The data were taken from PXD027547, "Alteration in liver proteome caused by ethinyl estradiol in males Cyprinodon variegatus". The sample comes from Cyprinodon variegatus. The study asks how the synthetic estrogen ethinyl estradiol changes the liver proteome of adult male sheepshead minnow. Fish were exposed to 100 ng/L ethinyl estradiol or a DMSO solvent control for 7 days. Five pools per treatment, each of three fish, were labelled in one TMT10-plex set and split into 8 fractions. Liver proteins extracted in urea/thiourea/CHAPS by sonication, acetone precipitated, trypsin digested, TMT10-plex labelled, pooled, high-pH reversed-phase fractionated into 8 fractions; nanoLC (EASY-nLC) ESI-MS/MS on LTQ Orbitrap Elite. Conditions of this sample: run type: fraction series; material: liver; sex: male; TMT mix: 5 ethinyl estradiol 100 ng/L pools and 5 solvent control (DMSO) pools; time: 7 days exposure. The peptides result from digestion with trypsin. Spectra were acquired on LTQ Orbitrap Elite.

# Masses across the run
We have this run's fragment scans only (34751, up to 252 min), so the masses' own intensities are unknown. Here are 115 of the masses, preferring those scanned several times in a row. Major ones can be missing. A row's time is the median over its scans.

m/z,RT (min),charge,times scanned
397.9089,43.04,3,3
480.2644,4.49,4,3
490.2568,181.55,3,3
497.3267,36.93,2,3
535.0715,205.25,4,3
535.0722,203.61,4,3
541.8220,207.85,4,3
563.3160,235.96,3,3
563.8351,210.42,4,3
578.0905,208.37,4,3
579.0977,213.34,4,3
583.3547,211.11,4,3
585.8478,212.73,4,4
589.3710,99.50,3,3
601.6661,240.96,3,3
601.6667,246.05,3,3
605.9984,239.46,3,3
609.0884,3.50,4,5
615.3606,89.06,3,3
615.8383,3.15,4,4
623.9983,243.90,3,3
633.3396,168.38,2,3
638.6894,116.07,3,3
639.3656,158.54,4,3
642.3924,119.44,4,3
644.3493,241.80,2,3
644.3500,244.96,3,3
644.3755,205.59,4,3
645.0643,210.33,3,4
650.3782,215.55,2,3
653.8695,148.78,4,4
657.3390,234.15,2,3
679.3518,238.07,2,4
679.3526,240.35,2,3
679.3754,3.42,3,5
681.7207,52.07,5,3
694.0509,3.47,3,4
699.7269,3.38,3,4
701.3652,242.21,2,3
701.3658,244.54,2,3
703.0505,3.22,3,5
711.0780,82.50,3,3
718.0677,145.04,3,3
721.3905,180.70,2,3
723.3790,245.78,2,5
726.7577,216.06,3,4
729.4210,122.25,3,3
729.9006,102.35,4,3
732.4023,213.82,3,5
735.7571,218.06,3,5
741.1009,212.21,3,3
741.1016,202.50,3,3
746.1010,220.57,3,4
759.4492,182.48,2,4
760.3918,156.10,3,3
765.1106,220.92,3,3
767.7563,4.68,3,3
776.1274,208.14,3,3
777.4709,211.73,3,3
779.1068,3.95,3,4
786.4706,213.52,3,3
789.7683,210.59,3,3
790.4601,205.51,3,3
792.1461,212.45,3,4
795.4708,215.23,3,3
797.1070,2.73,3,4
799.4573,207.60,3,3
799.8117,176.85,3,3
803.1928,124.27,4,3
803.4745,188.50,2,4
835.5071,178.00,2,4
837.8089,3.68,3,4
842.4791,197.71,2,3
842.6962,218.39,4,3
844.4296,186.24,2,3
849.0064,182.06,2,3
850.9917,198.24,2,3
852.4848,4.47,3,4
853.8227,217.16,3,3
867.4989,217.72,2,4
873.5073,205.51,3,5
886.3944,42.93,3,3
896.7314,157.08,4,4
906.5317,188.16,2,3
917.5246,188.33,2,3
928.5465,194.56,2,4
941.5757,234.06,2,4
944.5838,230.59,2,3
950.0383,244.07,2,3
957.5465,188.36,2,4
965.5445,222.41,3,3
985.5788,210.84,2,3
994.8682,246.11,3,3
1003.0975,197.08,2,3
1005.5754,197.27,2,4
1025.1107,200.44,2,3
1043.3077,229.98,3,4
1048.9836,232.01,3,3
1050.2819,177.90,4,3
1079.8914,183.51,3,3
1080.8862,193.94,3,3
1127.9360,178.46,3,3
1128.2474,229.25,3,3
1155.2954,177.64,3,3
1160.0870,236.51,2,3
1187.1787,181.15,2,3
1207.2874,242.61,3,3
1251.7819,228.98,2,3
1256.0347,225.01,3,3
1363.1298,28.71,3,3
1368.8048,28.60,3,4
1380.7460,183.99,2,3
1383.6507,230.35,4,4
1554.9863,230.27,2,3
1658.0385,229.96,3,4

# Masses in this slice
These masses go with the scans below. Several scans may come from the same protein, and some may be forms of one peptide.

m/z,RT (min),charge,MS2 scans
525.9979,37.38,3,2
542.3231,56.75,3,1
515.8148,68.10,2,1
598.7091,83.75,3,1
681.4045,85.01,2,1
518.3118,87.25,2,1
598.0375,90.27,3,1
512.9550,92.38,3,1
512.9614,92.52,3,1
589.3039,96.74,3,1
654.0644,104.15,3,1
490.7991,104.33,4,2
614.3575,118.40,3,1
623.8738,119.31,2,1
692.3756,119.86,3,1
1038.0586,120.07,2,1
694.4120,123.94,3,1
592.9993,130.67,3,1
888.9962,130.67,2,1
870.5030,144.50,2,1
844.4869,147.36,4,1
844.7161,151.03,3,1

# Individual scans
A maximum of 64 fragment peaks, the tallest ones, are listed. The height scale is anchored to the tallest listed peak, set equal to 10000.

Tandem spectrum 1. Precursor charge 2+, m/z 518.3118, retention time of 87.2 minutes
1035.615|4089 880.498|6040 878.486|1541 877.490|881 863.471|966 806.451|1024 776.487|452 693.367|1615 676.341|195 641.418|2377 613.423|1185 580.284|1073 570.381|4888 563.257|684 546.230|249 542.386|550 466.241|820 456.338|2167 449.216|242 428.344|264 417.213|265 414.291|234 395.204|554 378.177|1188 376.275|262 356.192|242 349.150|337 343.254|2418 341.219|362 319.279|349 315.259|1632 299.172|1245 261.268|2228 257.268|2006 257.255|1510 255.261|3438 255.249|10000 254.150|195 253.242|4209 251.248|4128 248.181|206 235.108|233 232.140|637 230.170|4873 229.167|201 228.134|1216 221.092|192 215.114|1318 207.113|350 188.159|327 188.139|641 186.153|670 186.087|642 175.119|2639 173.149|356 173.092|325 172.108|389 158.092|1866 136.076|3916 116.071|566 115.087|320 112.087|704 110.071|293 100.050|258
Fragment ions: 570.381 -> b3, 230.170 -> tag ion, 1035.615 -> precursor, 136.076 -> immonium Y, 175.119 -> y1, 343.254 -> b1, 641.418 -> b4, 456.338 -> b2, 158.092 -> y1-NH3, 315.259 -> a1, 693.367 -> y6, 215.114 -> y2-NH3, 299.172 -> internal LNA, 378.177 -> y3-NH3, 613.423 -> a4, 580.284 -> y5, 466.241 -> y4, 112.087 -> immonium R-NH3, 563.257 -> y5-NH3, 232.140 -> y2, 395.204 -> y3, 542.386 -> a3, 349.150 -> internal NAY, 428.344 -> a2, 449.216 -> y4-NH3, 676.341 -> y6-NH3
First choice: [TMT6plex]-LLNAYGR (99%)

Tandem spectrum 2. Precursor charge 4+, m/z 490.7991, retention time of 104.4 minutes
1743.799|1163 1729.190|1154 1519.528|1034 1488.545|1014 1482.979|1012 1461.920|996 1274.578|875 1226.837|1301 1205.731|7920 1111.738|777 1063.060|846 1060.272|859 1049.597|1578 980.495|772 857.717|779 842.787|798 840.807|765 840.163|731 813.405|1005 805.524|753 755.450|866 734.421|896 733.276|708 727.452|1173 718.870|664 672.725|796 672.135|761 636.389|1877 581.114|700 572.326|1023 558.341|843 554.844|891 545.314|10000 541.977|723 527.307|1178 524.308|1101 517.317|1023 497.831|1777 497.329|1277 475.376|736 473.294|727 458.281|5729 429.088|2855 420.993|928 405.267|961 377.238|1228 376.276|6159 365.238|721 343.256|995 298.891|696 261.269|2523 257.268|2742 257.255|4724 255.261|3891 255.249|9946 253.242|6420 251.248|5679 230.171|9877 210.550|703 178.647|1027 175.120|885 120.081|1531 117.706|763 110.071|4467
Fragment ions: 545.314 -> b3, 230.171 -> tag ion, 1205.731 -> y6, 376.276 -> y1, 458.281 -> b2, 636.389 -> y3, 497.329 -> y4^2, 527.307 -> b3-H2O, 727.452 -> a5, 517.317 -> a3, 343.256 -> b1, 554.844 -> y5^2, 755.450 -> b5
First choice: [TMT6plex]-LDSPLPDK[TMT6plex]PYK[TMT6plex] (99%)

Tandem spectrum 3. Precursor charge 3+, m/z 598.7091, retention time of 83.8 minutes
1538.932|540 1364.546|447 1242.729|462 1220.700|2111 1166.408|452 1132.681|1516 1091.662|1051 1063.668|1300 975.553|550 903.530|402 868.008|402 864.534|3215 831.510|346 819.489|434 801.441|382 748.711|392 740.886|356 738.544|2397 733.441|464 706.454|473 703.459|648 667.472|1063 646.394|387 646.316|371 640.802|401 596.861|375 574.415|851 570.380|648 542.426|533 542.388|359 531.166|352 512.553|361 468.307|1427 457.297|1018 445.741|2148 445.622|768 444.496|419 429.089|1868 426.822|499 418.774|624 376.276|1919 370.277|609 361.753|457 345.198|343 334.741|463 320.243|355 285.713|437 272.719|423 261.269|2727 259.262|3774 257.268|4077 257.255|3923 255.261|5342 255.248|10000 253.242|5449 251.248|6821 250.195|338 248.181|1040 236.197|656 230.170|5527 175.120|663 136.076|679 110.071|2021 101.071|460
Fragment ions: 230.170 -> tag ion, 864.534 -> b3, 1220.700 -> b6, 376.276 -> y1, 1063.668 -> a5, 1091.662 -> b5, 574.415 -> y3, 136.076 -> immonium Y, 703.459 -> y4, 101.071 -> immonium Q, 831.510 -> y5
First choice: [TMT6plex]-K[TMT6plex]YNVQEVVK[TMT6plex] (90%)

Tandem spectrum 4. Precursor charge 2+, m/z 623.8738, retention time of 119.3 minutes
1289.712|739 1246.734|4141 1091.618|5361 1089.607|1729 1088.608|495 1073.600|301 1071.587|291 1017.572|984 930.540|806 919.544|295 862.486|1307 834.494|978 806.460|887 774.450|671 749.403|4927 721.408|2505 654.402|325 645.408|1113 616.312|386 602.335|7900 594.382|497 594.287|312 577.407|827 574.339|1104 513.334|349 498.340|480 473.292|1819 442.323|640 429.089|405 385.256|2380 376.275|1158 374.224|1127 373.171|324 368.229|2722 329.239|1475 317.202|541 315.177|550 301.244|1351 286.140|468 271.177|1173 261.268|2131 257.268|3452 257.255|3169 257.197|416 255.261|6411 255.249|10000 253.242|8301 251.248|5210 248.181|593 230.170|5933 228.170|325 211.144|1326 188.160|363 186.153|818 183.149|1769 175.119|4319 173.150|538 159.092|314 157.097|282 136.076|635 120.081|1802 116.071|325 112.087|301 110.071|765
Fragment ions: 602.335 -> b4, 230.170 -> tag ion, 749.403 -> b5, 175.119 -> y1, 1246.734 -> precursor, 368.229 -> y3-NH3, 721.408 -> a5, 385.256 -> y3, 473.292 -> b3, 120.081 -> immonium F, 862.486 -> b6, 271.177 -> y2-NH3, 374.224 -> b2, 645.408 -> y5, 574.339 -> a4, 834.494 -> a6, 930.540 -> y8, 774.450 -> y6, 317.202 -> b1, 498.340 -> y4, 286.140 -> internal GVE, 112.087 -> immonium R-NH3
First choice: [TMT6plex]-SGVEFIPLR (99%)
Further peaks fit a co-eluting peptide: [TMT6plex]-VLPDAFK[TMT6plex] (2+, m/z 624.39): 376.275 -> y1, 442.323 -> b2, 594.382 -> y3, 654.402 -> b4, 806.460 -> y5, 919.544 -> y6

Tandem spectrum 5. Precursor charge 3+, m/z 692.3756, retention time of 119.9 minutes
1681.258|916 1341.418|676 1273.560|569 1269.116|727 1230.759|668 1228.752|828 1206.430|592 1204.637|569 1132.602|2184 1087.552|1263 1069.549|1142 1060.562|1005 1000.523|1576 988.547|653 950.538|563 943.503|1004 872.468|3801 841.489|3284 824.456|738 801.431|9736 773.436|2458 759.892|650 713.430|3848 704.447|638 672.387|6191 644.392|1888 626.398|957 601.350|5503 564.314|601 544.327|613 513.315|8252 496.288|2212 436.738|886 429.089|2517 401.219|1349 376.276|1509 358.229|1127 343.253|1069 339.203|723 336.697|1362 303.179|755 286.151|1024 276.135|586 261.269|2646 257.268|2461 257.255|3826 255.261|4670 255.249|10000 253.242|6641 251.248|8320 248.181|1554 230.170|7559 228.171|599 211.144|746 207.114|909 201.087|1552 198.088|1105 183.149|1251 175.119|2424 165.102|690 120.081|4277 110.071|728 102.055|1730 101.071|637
Fragment ions: 801.431 -> b7, 513.315 -> y4, 230.170 -> tag ion, 672.387 -> b6, 601.350 -> b5, 120.081 -> immonium F, 713.430 -> y6, 872.468 -> b8, 841.489 -> y7, 773.436 -> a7, 175.119 -> y1, 496.288 -> y4-NH3, 1132.602 -> y10, 644.392 -> a6, 102.055 -> immonium E, 1000.523 -> b10, 201.087 -> internal AE, 1087.552 -> b11, 183.149 -> internal IP-CO, 1069.549 -> b11-H2O, 343.253 -> b1, 286.151 -> y2-NH3, 943.503 -> b9, 626.398 -> y5, 303.179 -> y2, 211.144 -> internal IP, 824.456 -> y7-NH3, 339.203 -> internal PLQ, 988.547 -> y8, 101.071 -> immonium Q, 544.327 -> b4, 276.135 -> internal FQ
First choice: [TMT6plex]-LGGSGAEAAGSFQSIPLQR (99%)

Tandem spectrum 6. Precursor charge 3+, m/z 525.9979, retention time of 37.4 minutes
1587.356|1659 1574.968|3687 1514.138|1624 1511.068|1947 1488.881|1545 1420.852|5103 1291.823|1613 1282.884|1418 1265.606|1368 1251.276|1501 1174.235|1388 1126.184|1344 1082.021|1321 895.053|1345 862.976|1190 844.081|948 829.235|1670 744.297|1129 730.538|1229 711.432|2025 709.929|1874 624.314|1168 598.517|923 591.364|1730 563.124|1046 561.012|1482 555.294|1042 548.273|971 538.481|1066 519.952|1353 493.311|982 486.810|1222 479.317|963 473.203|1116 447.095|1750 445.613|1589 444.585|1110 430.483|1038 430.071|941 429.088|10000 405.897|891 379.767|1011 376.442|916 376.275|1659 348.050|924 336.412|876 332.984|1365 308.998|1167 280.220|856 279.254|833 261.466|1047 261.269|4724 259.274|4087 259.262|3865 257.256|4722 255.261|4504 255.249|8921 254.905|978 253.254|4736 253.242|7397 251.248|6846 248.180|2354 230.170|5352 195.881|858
Fragment ions: none made
First choice: no peptide assigned

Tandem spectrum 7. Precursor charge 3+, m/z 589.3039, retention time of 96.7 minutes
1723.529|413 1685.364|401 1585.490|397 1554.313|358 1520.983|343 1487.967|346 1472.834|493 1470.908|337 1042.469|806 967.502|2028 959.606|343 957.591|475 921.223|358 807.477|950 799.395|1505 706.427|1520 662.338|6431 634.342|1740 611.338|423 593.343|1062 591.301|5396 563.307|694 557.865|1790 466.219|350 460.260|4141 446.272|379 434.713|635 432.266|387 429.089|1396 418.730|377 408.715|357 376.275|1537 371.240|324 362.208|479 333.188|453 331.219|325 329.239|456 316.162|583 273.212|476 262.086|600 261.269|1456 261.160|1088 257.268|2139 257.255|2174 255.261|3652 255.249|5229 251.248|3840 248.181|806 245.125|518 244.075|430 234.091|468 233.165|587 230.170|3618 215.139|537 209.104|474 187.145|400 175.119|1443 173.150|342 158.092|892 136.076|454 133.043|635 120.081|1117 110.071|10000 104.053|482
Fragment ions: 110.071 -> immonium H, 662.338 -> b4, 591.301 -> b3, 460.260 -> b2, 230.170 -> tag ion, 967.502 -> y8, 634.342 -> a4, 706.427 -> y6, 799.395 -> b5, 175.119 -> y1, 120.081 -> immonium F, 261.160 -> internal LF, 593.343 -> y5, 807.477 -> y7, 158.092 -> y1-NH3, 1042.469 -> b7-H2O, 563.307 -> a3, 133.043 -> immonium C(cam), 262.086 -> internal C[Carbamidomethyl]T, 233.165 -> internal LF-CO, 316.162 -> y3-NH3, 215.139 -> internal TL, 245.125 -> y2-NH3, 104.053 -> immonium M, 362.208 -> internal TLF, 209.104 -> internal AH, 234.091 -> internal C[Carbamidomethyl]T-CO, 333.188 -> y3, 244.075 -> internal C[Carbamidomethyl]T-H2O, 187.145 -> internal TL-CO, 432.266 -> a2, 446.272 -> y4, 331.219 -> b1
First choice: [TMT6plex]-TEMAHC[Carbamidomethyl]TLFLASR (99%)

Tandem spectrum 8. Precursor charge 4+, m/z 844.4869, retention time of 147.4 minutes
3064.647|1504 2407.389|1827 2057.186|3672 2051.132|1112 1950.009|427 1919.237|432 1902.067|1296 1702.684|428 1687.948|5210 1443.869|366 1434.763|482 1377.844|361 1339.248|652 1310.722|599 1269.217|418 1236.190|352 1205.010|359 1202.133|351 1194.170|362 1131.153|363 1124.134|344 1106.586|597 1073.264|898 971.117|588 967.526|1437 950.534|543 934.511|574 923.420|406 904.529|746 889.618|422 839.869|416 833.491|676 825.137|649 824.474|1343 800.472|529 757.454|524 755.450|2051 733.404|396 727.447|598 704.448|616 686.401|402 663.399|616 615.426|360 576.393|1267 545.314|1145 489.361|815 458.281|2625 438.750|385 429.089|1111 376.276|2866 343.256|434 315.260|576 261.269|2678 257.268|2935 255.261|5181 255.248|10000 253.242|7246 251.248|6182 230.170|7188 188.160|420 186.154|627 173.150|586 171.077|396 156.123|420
Compared with scan 2, this peptide measures about 1414.75 Da heavier. Recurring here: that scan's b1, b2, b3, b5 and y1. Moved by the same mass: that scan's y3 to 2051.132 (y14 here).
Fragment ions: 230.170 -> tag ion, 2057.186 -> b12, 376.276 -> y1, 458.281 -> b2, 755.450 -> b5, 967.526 -> b7, 824.474 -> b16^3, 576.393 -> y3, 545.314 -> b3, 2051.132 -> y14, 489.361 -> y2, 904.529 -> y6, 833.491 -> y5, 704.448 -> y4, 1106.586 -> y8, 315.260 -> a1, 1434.763 -> b20-H2O^2, 343.256 -> b1, 686.401 -> b12^3, 733.404 -> internal DK[TMT6plex]PY, 1236.190 -> b16^2
First choice: [TMT6plex]-LDSPLPDK[TMT6plex]PYK[TMT6plex]DVLSDAEQSLK[TMT6plex] (99%)

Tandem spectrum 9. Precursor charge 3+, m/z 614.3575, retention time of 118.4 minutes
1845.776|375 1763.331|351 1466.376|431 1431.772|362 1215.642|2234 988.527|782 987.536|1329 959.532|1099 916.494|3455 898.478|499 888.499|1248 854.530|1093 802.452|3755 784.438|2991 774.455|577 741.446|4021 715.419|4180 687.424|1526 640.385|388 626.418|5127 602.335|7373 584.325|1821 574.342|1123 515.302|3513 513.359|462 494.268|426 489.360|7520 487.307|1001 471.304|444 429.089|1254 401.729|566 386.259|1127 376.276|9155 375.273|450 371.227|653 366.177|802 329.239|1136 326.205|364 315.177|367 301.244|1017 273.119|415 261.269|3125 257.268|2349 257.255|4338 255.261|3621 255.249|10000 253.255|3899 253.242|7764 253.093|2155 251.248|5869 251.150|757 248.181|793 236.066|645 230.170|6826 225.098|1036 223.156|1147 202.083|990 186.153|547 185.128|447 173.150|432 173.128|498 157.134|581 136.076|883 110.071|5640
Fragment ions: 376.276 -> y1, 489.360 -> y2, 602.335 -> b4, 230.170 -> tag ion, 110.071 -> immonium H, 626.418 -> y3, 715.419 -> b5, 741.446 -> y4, 802.452 -> b6, 515.302 -> b3, 916.494 -> b7, 784.438 -> b6-H2O, 1215.642 -> b10, 253.093 -> internal DH, 584.325 -> b4-H2O, 687.424 -> a5, 987.536 -> b8, 888.499 -> a7, 223.156 -> internal HI-CO, 329.239 -> b1, 386.259 -> b2, 574.342 -> a4, 959.532 -> a8, 854.530 -> y5, 225.098 -> internal DH-CO, 301.244 -> a1, 487.307 -> a3, 202.083 -> internal SN, 366.177 -> internal IDH, 251.150 -> internal HI, 371.227 -> y4^2, 157.134 -> internal AI-CO, 774.455 -> a6, 898.478 -> b7-H2O, 185.128 -> internal AI, 273.119 -> internal SNA
First choice: [TMT6plex]-VGESLSNAIDHIK[TMT6plex] (99%)

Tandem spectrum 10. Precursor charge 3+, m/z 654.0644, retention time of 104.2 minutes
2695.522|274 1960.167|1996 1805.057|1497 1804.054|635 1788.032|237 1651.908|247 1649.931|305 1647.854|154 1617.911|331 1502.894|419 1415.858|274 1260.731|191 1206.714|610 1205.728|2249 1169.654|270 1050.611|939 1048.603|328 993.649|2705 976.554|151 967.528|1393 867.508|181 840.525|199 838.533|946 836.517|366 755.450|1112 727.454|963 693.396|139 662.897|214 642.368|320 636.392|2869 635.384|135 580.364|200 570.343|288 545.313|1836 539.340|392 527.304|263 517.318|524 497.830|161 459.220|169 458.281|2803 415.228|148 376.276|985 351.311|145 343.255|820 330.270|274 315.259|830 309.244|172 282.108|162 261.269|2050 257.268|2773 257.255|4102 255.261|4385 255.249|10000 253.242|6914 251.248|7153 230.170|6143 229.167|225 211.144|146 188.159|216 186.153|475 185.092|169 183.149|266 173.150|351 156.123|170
Same neutral mass as scan 2, at another charge and at about the same time. Recurring here: that scan's b1, b2, b3, b5, y1, y3 and y6.
Fragment ions: 230.170 -> tag ion, 636.392 -> y3, 458.281 -> b2, 993.649 -> y4, 1205.728 -> y6, 1960.167 -> precursor, 545.313 -> b3, 967.528 -> b7, 755.450 -> b5, 376.276 -> y1, 727.454 -> a5, 315.259 -> a1, 343.255 -> b1, 517.318 -> a3, 1502.894 -> y9, 539.340 -> y2, 1617.911 -> y10, 642.368 -> b4, 570.343 -> internal PDK[TMT6plex], 1415.858 -> y8, 527.304 -> b3-H2O, 662.897 -> b8^2
First choice: [TMT6plex]-LDSPLPDK[TMT6plex]PYK[TMT6plex] (99%)

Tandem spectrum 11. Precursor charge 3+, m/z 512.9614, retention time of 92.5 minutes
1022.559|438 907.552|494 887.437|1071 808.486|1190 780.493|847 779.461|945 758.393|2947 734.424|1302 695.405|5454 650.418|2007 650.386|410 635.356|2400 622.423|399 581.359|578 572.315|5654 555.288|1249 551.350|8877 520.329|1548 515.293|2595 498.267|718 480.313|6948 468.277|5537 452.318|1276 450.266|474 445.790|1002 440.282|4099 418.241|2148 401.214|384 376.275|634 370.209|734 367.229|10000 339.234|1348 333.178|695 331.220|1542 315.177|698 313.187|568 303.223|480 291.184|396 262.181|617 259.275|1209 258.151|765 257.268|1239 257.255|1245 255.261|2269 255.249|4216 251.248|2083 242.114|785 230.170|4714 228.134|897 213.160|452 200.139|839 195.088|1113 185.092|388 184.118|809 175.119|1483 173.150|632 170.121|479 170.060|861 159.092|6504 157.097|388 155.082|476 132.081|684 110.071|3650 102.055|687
Fragment ions: 367.229 -> b1, 551.350 -> b3, 480.313 -> b2, 159.092 -> immonium W, 572.315 -> y6, 230.170 -> tag ion, 110.071 -> immonium H, 758.393 -> y7, 515.293 -> y5, 418.241 -> y4, 650.418 -> b4, 175.119 -> y1, 339.234 -> a1, 452.318 -> a2, 555.288 -> y6-NH3, 887.437 -> y8, 779.461 -> b5, 184.118 -> b1^2, 242.114 -> internal GPS, 258.151 -> y5^2, 498.267 -> y5-NH3, 102.055 -> immonium E, 155.082 -> internal GP, 1022.559 -> b7, 622.423 -> a4, 185.092 -> internal PS, 157.097 -> internal GV, 401.214 -> y4-NH3
First choice: [TMT6plex]-HLAVEWGPSGVR (90%)

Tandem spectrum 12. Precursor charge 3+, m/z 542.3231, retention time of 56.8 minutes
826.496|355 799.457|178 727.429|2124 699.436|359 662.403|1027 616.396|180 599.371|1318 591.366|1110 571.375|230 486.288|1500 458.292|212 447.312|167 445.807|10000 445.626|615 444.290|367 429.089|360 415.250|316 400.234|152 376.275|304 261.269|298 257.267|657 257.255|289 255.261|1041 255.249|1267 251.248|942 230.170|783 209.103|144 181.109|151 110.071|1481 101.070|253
Fragment ions: 727.429 -> b5, 486.288 -> b3, 110.071 -> immonium H, 599.371 -> b4, 591.366 -> y4, 662.403 -> y5, 230.170 -> tag ion, 699.436 -> a5, 826.496 -> b6, 415.250 -> b2, 376.275 -> y1, 101.070 -> immonium Q, 571.375 -> a4, 458.292 -> a3, 799.457 -> y6, 447.312 -> y2, 400.234 -> y6^2
First choice: [TMT6plex]-GQALQVHAGSAK[TMT6plex] (99%)

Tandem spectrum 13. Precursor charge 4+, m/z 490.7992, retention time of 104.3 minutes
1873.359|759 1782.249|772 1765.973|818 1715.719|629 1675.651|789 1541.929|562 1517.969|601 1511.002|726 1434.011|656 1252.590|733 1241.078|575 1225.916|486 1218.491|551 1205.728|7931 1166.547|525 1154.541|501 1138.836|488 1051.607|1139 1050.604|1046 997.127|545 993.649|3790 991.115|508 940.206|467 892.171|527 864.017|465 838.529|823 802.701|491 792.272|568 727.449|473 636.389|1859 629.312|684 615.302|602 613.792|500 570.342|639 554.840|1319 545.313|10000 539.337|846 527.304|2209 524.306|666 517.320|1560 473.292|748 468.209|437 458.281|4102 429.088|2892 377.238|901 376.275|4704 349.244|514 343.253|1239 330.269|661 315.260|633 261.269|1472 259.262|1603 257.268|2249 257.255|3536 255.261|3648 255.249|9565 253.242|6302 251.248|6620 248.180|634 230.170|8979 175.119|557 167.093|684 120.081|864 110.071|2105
The same precursor as scan 2 and at about the same time. The peaks in common include scan 2's b1, b2, b3, y1, y3, y5^2 and y6.
Fragment ions: 545.313 -> b3, 230.170 -> tag ion, 1205.728 -> y6, 376.275 -> y1, 458.281 -> b2, 993.649 -> y4, 527.304 -> b3-H2O, 636.389 -> y3, 517.320 -> a3, 554.840 -> y5^2, 343.253 -> b1, 539.337 -> y2, 570.342 -> internal PDK[TMT6plex], 315.260 -> a1
First choice: [TMT6plex]-LDSPLPDK[TMT6plex]PYK[TMT6plex] (99%)

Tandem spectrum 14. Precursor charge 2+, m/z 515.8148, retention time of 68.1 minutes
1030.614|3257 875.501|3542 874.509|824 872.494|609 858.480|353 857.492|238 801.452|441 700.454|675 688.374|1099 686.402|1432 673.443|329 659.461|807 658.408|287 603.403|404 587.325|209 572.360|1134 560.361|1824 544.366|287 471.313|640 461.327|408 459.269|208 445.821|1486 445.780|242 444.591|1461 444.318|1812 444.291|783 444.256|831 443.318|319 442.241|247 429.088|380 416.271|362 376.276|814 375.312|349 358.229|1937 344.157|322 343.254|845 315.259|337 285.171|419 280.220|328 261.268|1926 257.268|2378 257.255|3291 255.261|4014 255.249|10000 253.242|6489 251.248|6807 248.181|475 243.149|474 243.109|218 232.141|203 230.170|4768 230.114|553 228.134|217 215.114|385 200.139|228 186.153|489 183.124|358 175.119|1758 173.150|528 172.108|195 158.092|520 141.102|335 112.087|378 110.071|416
Fragment ions: 230.170 -> tag ion, 1030.614 -> precursor, 175.119 -> y1, 686.402 -> b4, 572.360 -> b3, 688.374 -> y6, 343.254 -> b1, 158.092 -> y1-NH3, 215.114 -> y2-NH3, 112.087 -> immonium R-NH3, 315.259 -> a1, 658.408 -> a4, 544.366 -> a3, 442.241 -> y4-NH3, 587.325 -> y5, 459.269 -> y4, 232.141 -> y2
First choice: [TMT6plex]-LTQNLGR (85%)

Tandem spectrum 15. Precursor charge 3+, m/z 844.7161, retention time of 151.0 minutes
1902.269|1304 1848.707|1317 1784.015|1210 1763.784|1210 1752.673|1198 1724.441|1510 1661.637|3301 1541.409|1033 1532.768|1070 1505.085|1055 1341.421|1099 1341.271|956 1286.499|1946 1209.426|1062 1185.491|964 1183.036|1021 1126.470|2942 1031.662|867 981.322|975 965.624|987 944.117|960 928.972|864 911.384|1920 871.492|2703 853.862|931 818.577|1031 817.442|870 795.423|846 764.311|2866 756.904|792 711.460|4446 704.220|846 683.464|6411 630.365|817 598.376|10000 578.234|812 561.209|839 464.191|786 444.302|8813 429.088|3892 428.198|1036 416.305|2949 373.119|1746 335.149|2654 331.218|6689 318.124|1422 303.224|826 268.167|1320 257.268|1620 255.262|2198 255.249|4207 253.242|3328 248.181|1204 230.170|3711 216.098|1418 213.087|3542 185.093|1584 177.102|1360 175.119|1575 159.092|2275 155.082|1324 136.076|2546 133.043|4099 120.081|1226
Fragment ions: 598.376 -> b4, 444.302 -> b2, 331.218 -> b1, 683.464 -> a5, 711.460 -> b5, 133.043 -> immonium C(cam), 230.170 -> tag ion, 213.087 -> internal PD, 1661.637 -> y12, 416.305 -> a2, 1126.470 -> y8, 764.311 -> y5, 871.492 -> b6, 335.149 -> y2, 136.076 -> immonium Y, 159.092 -> immonium W, 1286.499 -> y9, 911.384 -> y6, 373.119 -> internal C[Carbamidomethyl]PD, 185.093 -> internal PD-CO, 175.119 -> y1, 318.124 -> y2-NH3, 216.098 -> internal SQ, 155.082 -> internal PG, 268.167 -> internal IPG, 120.081 -> immonium F, 428.198 -> internal PGLC[Carbamidomethyl], 561.209 -> y4-NH3, 303.224 -> a1, 578.234 -> y4, 464.191 -> y3
First choice: [TMT6plex]-TIPGLC[Carbamidomethyl]PDYC[Carbamidomethyl]SQFWNEC[Carbamidomethyl]R (99%)

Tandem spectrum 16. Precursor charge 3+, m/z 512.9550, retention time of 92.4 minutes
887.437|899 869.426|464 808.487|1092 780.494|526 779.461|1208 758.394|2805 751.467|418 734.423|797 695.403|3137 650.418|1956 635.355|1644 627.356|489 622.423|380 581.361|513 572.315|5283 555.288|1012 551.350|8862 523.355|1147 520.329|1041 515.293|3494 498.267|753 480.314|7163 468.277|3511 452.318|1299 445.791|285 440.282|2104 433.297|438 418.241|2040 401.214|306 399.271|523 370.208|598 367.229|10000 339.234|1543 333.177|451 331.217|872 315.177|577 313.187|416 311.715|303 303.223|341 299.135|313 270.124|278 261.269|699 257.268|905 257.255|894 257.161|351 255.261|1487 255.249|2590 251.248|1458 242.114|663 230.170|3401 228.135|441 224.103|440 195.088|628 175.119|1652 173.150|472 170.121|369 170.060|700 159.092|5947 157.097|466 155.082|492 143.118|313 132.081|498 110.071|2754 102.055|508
The same precursor as scan 11 and at about the same time. The peaks in common include scan 11's b4, b5, y1, y4, y5, y6, y7 and y8.
Fragment ions: 367.229 -> b1, 551.350 -> b3, 480.314 -> b2, 159.092 -> immonium W, 572.315 -> y6, 515.293 -> y5, 230.170 -> tag ion, 758.394 -> y7, 110.071 -> immonium H, 418.241 -> y4, 650.418 -> b4, 175.119 -> y1, 339.234 -> a1, 452.318 -> a2, 779.461 -> b5, 523.355 -> a3, 555.288 -> y6-NH3, 887.437 -> y8, 498.267 -> y5-NH3, 242.114 -> internal GPS, 102.055 -> immonium E, 155.082 -> internal GP, 157.097 -> internal GV, 869.426 -> y8-H2O, 224.103 -> internal GPS-H2O, 751.467 -> a5, 622.423 -> a4, 257.161 -> y2-NH3, 299.135 -> internal GPSG, 401.214 -> y4-NH3
First choice: [TMT6plex]-HLAVEWGPSGVR (99%)

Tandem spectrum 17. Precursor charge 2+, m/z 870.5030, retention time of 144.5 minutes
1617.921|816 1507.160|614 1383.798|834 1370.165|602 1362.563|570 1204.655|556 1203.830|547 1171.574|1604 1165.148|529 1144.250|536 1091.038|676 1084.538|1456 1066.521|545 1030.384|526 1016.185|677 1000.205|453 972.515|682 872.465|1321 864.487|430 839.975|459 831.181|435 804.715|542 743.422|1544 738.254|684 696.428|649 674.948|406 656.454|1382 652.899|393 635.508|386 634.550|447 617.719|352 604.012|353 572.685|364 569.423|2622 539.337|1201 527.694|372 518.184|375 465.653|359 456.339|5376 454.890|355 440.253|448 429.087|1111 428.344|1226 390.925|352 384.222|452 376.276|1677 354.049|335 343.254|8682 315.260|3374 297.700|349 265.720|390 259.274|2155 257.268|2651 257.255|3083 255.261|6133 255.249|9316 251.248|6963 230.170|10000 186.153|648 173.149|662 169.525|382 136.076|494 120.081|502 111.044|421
Fragment ions: 230.170 -> tag ion, 343.254 -> b1, 456.339 -> b2, 315.260 -> a1, 569.423 -> b3, 376.276 -> y1, 1171.574 -> y8, 743.422 -> y4, 1084.538 -> y7, 656.454 -> b4, 872.465 -> y5, 428.344 -> a2, 539.337 -> y2, 1066.521 -> y7-H2O, 120.081 -> immonium F, 136.076 -> immonium Y
First choice: [TMT6plex]-LIISPDEGFYK[TMT6plex] (99%)

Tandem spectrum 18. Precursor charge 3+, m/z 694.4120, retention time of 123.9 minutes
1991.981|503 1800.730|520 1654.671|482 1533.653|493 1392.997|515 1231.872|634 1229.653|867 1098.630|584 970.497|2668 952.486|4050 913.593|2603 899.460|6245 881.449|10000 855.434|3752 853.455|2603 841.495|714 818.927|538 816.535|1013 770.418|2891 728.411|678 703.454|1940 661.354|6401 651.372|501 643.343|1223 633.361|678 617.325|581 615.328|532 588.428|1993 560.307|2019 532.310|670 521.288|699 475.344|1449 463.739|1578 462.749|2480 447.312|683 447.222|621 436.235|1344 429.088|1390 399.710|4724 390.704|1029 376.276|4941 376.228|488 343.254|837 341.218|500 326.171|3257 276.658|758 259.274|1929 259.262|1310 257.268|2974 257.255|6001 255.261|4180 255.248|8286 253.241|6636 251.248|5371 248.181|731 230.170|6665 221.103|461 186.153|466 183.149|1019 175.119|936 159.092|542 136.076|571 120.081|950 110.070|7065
Fragment ions: 881.449 -> b6-H2O, 110.070 -> immonium H, 230.170 -> tag ion, 661.354 -> b4, 899.460 -> b6, 376.276 -> y1, 399.710 -> b5^2, 952.486 -> b7-H2O, 326.171 -> internal PLD, 970.497 -> b7, 913.593 -> y6, 560.307 -> b3, 588.428 -> y3, 703.454 -> y4, 475.344 -> y2, 643.343 -> b4-H2O, 390.704 -> b5-H2O^2, 816.535 -> y5, 633.361 -> a4, 532.310 -> a3, 447.222 -> b2
First choice: [TMT6plex]-C[Carbamidomethyl]GLTHTAVVPLDLVK[TMT6plex] (99%)

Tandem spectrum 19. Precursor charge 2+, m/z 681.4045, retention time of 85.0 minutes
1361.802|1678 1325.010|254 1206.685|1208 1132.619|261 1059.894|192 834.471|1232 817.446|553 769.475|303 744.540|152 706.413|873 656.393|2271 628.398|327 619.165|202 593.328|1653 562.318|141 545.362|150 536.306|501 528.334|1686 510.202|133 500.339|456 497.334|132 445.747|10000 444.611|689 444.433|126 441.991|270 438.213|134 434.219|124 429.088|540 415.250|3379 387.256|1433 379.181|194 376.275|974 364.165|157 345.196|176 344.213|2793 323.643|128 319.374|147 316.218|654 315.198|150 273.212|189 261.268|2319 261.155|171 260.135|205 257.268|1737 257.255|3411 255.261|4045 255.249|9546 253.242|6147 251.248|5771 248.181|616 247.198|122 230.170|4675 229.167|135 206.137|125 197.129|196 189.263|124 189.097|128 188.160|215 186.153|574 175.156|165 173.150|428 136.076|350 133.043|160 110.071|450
Fragment ions: 230.170 -> tag ion, 415.250 -> b2, 344.213 -> b1, 656.393 -> b4, 528.334 -> b3, 1361.802 -> precursor, 593.328 -> y3, 387.256 -> a2, 834.471 -> y5, 376.275 -> y1, 706.413 -> y4, 316.218 -> a1, 817.446 -> y5-NH3, 536.306 -> y2, 500.339 -> a3, 628.398 -> a4, 769.475 -> b5, 345.196 -> y4-NH3^2, 133.043 -> immonium C(cam)
First choice: [TMT6plex]-NAIQLGC[Carbamidomethyl]K[TMT6plex] (99%)

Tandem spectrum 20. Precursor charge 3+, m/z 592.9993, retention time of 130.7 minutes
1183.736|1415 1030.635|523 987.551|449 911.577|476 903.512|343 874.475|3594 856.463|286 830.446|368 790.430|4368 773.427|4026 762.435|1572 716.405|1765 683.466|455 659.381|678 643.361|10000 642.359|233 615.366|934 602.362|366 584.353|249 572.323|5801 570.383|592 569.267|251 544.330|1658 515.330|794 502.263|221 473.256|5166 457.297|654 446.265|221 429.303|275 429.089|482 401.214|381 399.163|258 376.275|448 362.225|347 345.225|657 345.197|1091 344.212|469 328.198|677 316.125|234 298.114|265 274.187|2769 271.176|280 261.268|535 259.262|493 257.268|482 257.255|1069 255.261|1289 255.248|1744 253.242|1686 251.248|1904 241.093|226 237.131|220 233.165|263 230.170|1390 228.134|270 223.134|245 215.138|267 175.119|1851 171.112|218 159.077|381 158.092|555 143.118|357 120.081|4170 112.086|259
Fragment ions: 643.361 -> b4, 572.323 -> b3, 473.256 -> b2, 790.430 -> b5, 120.081 -> immonium F, 773.427 -> y9, 874.475 -> y10, 175.119 -> y1, 716.405 -> y8, 544.330 -> a3, 762.435 -> a5, 230.170 -> tag ion, 345.197 -> b1, 615.366 -> a4, 515.330 -> y5, 659.381 -> y7, 328.198 -> y3-NH3, 345.225 -> y3, 158.092 -> y1-NH3, 987.551 -> y11, 159.077 -> internal TG, 602.362 -> y6, 143.118 -> internal VA-CO, 903.512 -> b6, 856.463 -> y10-H2O, 271.176 -> y2-NH3, 228.134 -> internal QV, 215.138 -> internal IT, 112.086 -> immonium R-NH3, 584.353 -> y6-H2O, 642.359 -> y7-NH3, 171.112 -> internal VA
First choice: [TMT6plex]-DQVAFITGGGSGIGLR (99%)

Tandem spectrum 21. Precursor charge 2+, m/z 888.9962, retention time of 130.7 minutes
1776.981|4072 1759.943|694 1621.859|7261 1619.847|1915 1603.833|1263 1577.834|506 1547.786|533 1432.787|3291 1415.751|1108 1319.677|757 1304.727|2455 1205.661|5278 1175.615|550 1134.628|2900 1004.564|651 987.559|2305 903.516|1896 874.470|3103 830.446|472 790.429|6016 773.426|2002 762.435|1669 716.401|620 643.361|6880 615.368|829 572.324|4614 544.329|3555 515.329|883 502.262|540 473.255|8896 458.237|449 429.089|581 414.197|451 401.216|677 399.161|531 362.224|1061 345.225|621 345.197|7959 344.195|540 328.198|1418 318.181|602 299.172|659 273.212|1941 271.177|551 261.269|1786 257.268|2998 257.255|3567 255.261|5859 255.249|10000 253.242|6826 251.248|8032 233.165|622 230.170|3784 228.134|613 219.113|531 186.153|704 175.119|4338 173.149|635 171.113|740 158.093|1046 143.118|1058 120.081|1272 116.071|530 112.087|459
Same neutral mass as scan 20, in a different charge state and at about the same time. Recurring here: scan 20's b6, y1, y3, y5, y8, y9, y10 and y11.
Fragment ions: 473.255 -> b2, 345.197 -> b1, 643.361 -> b4, 790.429 -> b5, 1205.661 -> y13, 572.324 -> b3, 175.119 -> y1, 1776.981 -> precursor, 230.170 -> tag ion, 544.329 -> a3, 874.470 -> y10, 1134.628 -> y12, 1304.727 -> y14, 987.559 -> y11, 773.426 -> y9, 903.516 -> b6, 762.435 -> a5, 328.198 -> y3-NH3, 120.081 -> immonium F, 143.118 -> internal VA-CO, 158.093 -> y1-NH3, 515.329 -> y5, 615.368 -> a4, 1319.677 -> b12, 171.113 -> internal VA, 299.172 -> internal QVA, 1004.564 -> b7, 345.225 -> y3, 716.401 -> y8, 228.134 -> internal QV, 318.181 -> internal VAF, 271.177 -> y2-NH3, 1175.615 -> b10, 219.113 -> internal AF, 112.087 -> immonium R-NH3
First choice: [TMT6plex]-DQVAFITGGGSGIGLR (99%)

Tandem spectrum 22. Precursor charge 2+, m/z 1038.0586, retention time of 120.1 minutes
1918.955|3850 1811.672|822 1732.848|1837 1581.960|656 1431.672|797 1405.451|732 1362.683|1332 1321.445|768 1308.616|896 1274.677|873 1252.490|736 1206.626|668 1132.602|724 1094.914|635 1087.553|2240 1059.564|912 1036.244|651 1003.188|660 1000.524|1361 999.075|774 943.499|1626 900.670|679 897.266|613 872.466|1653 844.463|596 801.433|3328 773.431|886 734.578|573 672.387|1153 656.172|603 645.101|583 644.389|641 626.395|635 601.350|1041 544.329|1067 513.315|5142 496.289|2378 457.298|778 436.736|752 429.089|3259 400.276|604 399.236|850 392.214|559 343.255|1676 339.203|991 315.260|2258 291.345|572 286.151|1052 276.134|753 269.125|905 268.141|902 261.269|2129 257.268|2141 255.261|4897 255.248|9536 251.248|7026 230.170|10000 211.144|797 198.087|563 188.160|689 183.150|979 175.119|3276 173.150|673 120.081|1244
The same neutral mass as scan 5, at another charge and at about the same time. The peaks in common include that scan's b8, b9, b10, b11, y1, y4, y5 and y10.
Fragment ions: 230.170 -> tag ion, 513.315 -> y4, 801.433 -> b7, 175.119 -> y1, 496.289 -> y4-NH3, 315.260 -> a1, 1087.553 -> b11, 1732.848 -> y18, 343.255 -> b1, 872.466 -> b8, 943.499 -> b9, 1000.524 -> b10, 1362.683 -> b13, 120.081 -> immonium F, 672.387 -> b6, 544.329 -> b4, 286.151 -> y2-NH3, 601.350 -> b5, 339.203 -> internal PLQ, 1059.564 -> a11, 773.431 -> a7, 1274.677 -> y12, 399.236 -> y3-NH3, 457.298 -> b3, 1132.602 -> y10, 644.389 -> a6, 626.395 -> y5, 400.276 -> b2
First choice: [TMT6plex]-LGGSGAEAAGSFQSIPLQR (99%)

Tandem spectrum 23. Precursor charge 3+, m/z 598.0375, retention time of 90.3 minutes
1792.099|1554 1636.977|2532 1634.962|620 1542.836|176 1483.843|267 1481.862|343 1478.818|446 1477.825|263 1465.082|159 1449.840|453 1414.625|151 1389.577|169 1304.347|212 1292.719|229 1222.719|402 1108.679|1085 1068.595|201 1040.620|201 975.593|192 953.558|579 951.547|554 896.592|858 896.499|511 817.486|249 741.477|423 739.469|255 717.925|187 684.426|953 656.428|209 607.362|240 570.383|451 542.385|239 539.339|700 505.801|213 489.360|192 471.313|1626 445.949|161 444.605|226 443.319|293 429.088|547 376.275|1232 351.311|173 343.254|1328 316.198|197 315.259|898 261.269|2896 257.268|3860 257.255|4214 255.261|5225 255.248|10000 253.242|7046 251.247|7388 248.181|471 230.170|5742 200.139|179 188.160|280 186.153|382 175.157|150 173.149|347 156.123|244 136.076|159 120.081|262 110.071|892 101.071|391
Fragment ions: 230.170 -> tag ion, 471.313 -> b2, 1792.099 -> precursor, 343.254 -> b1, 376.275 -> y1, 1108.679 -> y5, 684.426 -> b4, 315.259 -> a1, 896.592 -> y3, 539.339 -> y2, 896.499 -> b6, 1449.840 -> y8, 570.383 -> b3, 1222.719 -> y6, 101.071 -> immonium Q, 443.319 -> a2, 542.385 -> a3, 656.428 -> a4, 136.076 -> immonium Y
First choice: [TMT6plex]-LQVNPDK[TMT6plex]YK[TMT6plex] (99%)

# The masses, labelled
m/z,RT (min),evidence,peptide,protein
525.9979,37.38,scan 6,not assigned,-
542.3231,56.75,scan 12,[TMT6plex]-GQALQVHAGSAK[TMT6plex],"Peroxisomal 2,4-dienoyl-CoA reductase [(3E)-enoyl-CoA-producing] (A0A3Q2DM43)"
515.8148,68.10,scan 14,[TMT6plex]-LTQNLGR,HHIP like 1 (A0A3Q2EC14)
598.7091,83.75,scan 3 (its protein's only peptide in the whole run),[TMT6plex]-K[TMT6plex]YNVQEVVK[TMT6plex],THUMP domain-containing protein 1 (A0A3Q2FX55) (rests on one peptide)
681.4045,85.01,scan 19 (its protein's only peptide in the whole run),[TMT6plex]-NAIQLGC[Carbamidomethyl]K[TMT6plex],COQ7 (rests on one peptide)
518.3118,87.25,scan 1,[TMT6plex]-LLNAYGR,Apolipoprotein A-II (A0A3Q2DAA4)
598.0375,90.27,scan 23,[TMT6plex]-LQVNPDK[TMT6plex]YK[TMT6plex],Solute carrier family 25 member 3 (A0A3Q2DGA7)
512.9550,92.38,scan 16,[TMT6plex]-HLAVEWGPSGVR,"Peroxisomal 2,4-dienoyl-CoA reductase [(3E)-enoyl-CoA-producing] (A0A3Q2DM43)"
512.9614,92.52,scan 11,[TMT6plex]-HLAVEWGPSGVR,"Peroxisomal 2,4-dienoyl-CoA reductase [(3E)-enoyl-CoA-producing] (A0A3Q2DM43)"
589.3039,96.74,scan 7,[TMT6plex]-TEMAHC[Carbamidomethyl]TLFLASR,"Peroxisomal 2,4-dienoyl-CoA reductase [(3E)-enoyl-CoA-producing] (A0A3Q2DM43)"
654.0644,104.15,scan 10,[TMT6plex]-LDSPLPDK[TMT6plex]PYK[TMT6plex],Cytochrome c oxidase subunit 4 (A0A3Q2GGP2)
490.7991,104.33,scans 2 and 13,[TMT6plex]-LDSPLPDK[TMT6plex]PYK[TMT6plex],Cytochrome c oxidase subunit 4 (A0A3Q2GGP2)
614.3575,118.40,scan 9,[TMT6plex]-VGESLSNAIDHIK[TMT6plex],Apolipoprotein A-II (A0A3Q2DAA4)
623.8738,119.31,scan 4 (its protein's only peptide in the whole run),[TMT6plex]-SGVEFIPLR,Delta(24)-sterol reductase (A0A3Q2E8B8) (rests on one peptide)
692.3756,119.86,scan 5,[TMT6plex]-LGGSGAEAAGSFQSIPLQR,"Peroxisomal 2,4-dienoyl-CoA reductase [(3E)-enoyl-CoA-producing] (A0A3Q2DM43)"
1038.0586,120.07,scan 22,[TMT6plex]-LGGSGAEAAGSFQSIPLQR,"Peroxisomal 2,4-dienoyl-CoA reductase [(3E)-enoyl-CoA-producing] (A0A3Q2DM43)"
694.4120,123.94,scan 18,[TMT6plex]-C[Carbamidomethyl]GLTHTAVVPLDLVK[TMT6plex],Solute carrier family 25 member 3 (A0A3Q2DGA7)
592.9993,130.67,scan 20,[TMT6plex]-DQVAFITGGGSGIGLR,"Peroxisomal 2,4-dienoyl-CoA reductase [(3E)-enoyl-CoA-producing] (A0A3Q2DM43)"
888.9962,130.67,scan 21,[TMT6plex]-DQVAFITGGGSGIGLR,"Peroxisomal 2,4-dienoyl-CoA reductase [(3E)-enoyl-CoA-producing] (A0A3Q2DM43)"
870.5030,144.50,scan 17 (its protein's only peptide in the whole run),[TMT6plex]-LIISPDEGFYK[TMT6plex],NEDD8-conjugating enzyme UBC12 (A0A3Q2CWW1) (rests on one peptide)
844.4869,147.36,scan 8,[TMT6plex]-LDSPLPDK[TMT6plex]PYK[TMT6plex]DVLSDAEQSLK[TMT6plex],Cytochrome c oxidase subunit 4 (A0A3Q2GGP2)
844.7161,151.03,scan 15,[TMT6plex]-TIPGLC[Carbamidomethyl]PDYC[Carbamidomethyl]SQFWNEC[Carbamidomethyl]R,HHIP like 1 (A0A3Q2EC14)

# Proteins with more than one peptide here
- Scans 1 and 9: 2 peptides of Apolipoprotein A-II (A0A3Q2DAA4). These scans cover residues 84-90 and 154-166 of its 176 residues.
- Scans 2, 8, 10 and 13: 2 peptides of Cytochrome c oxidase subunit 4 (A0A3Q2GGP2). These scans cover residues 52-73 of its 178 residues.
- Scans 5, 7, 11, 12, 16, 20, 21 and 22: 5 peptides of Peroxisomal 2,4-dienoyl-CoA reductase [(3E)-enoyl-CoA-producing] (A0A3Q2DM43). These scans cover residues 34-49, 177-188, 197-208, 226-244 and 249-261 of its 300 residues.
- Scans 14 and 15: 2 peptides of HHIP like 1 (A0A3Q2EC14). These scans cover residues 121-138 and 182-188 of its 796 residues.
- Scans 18 and 23: 2 peptides of Solute carrier family 25 member 3 (A0A3Q2DGA7). These scans cover residues 67-81 and 84-92 of its 302 residues.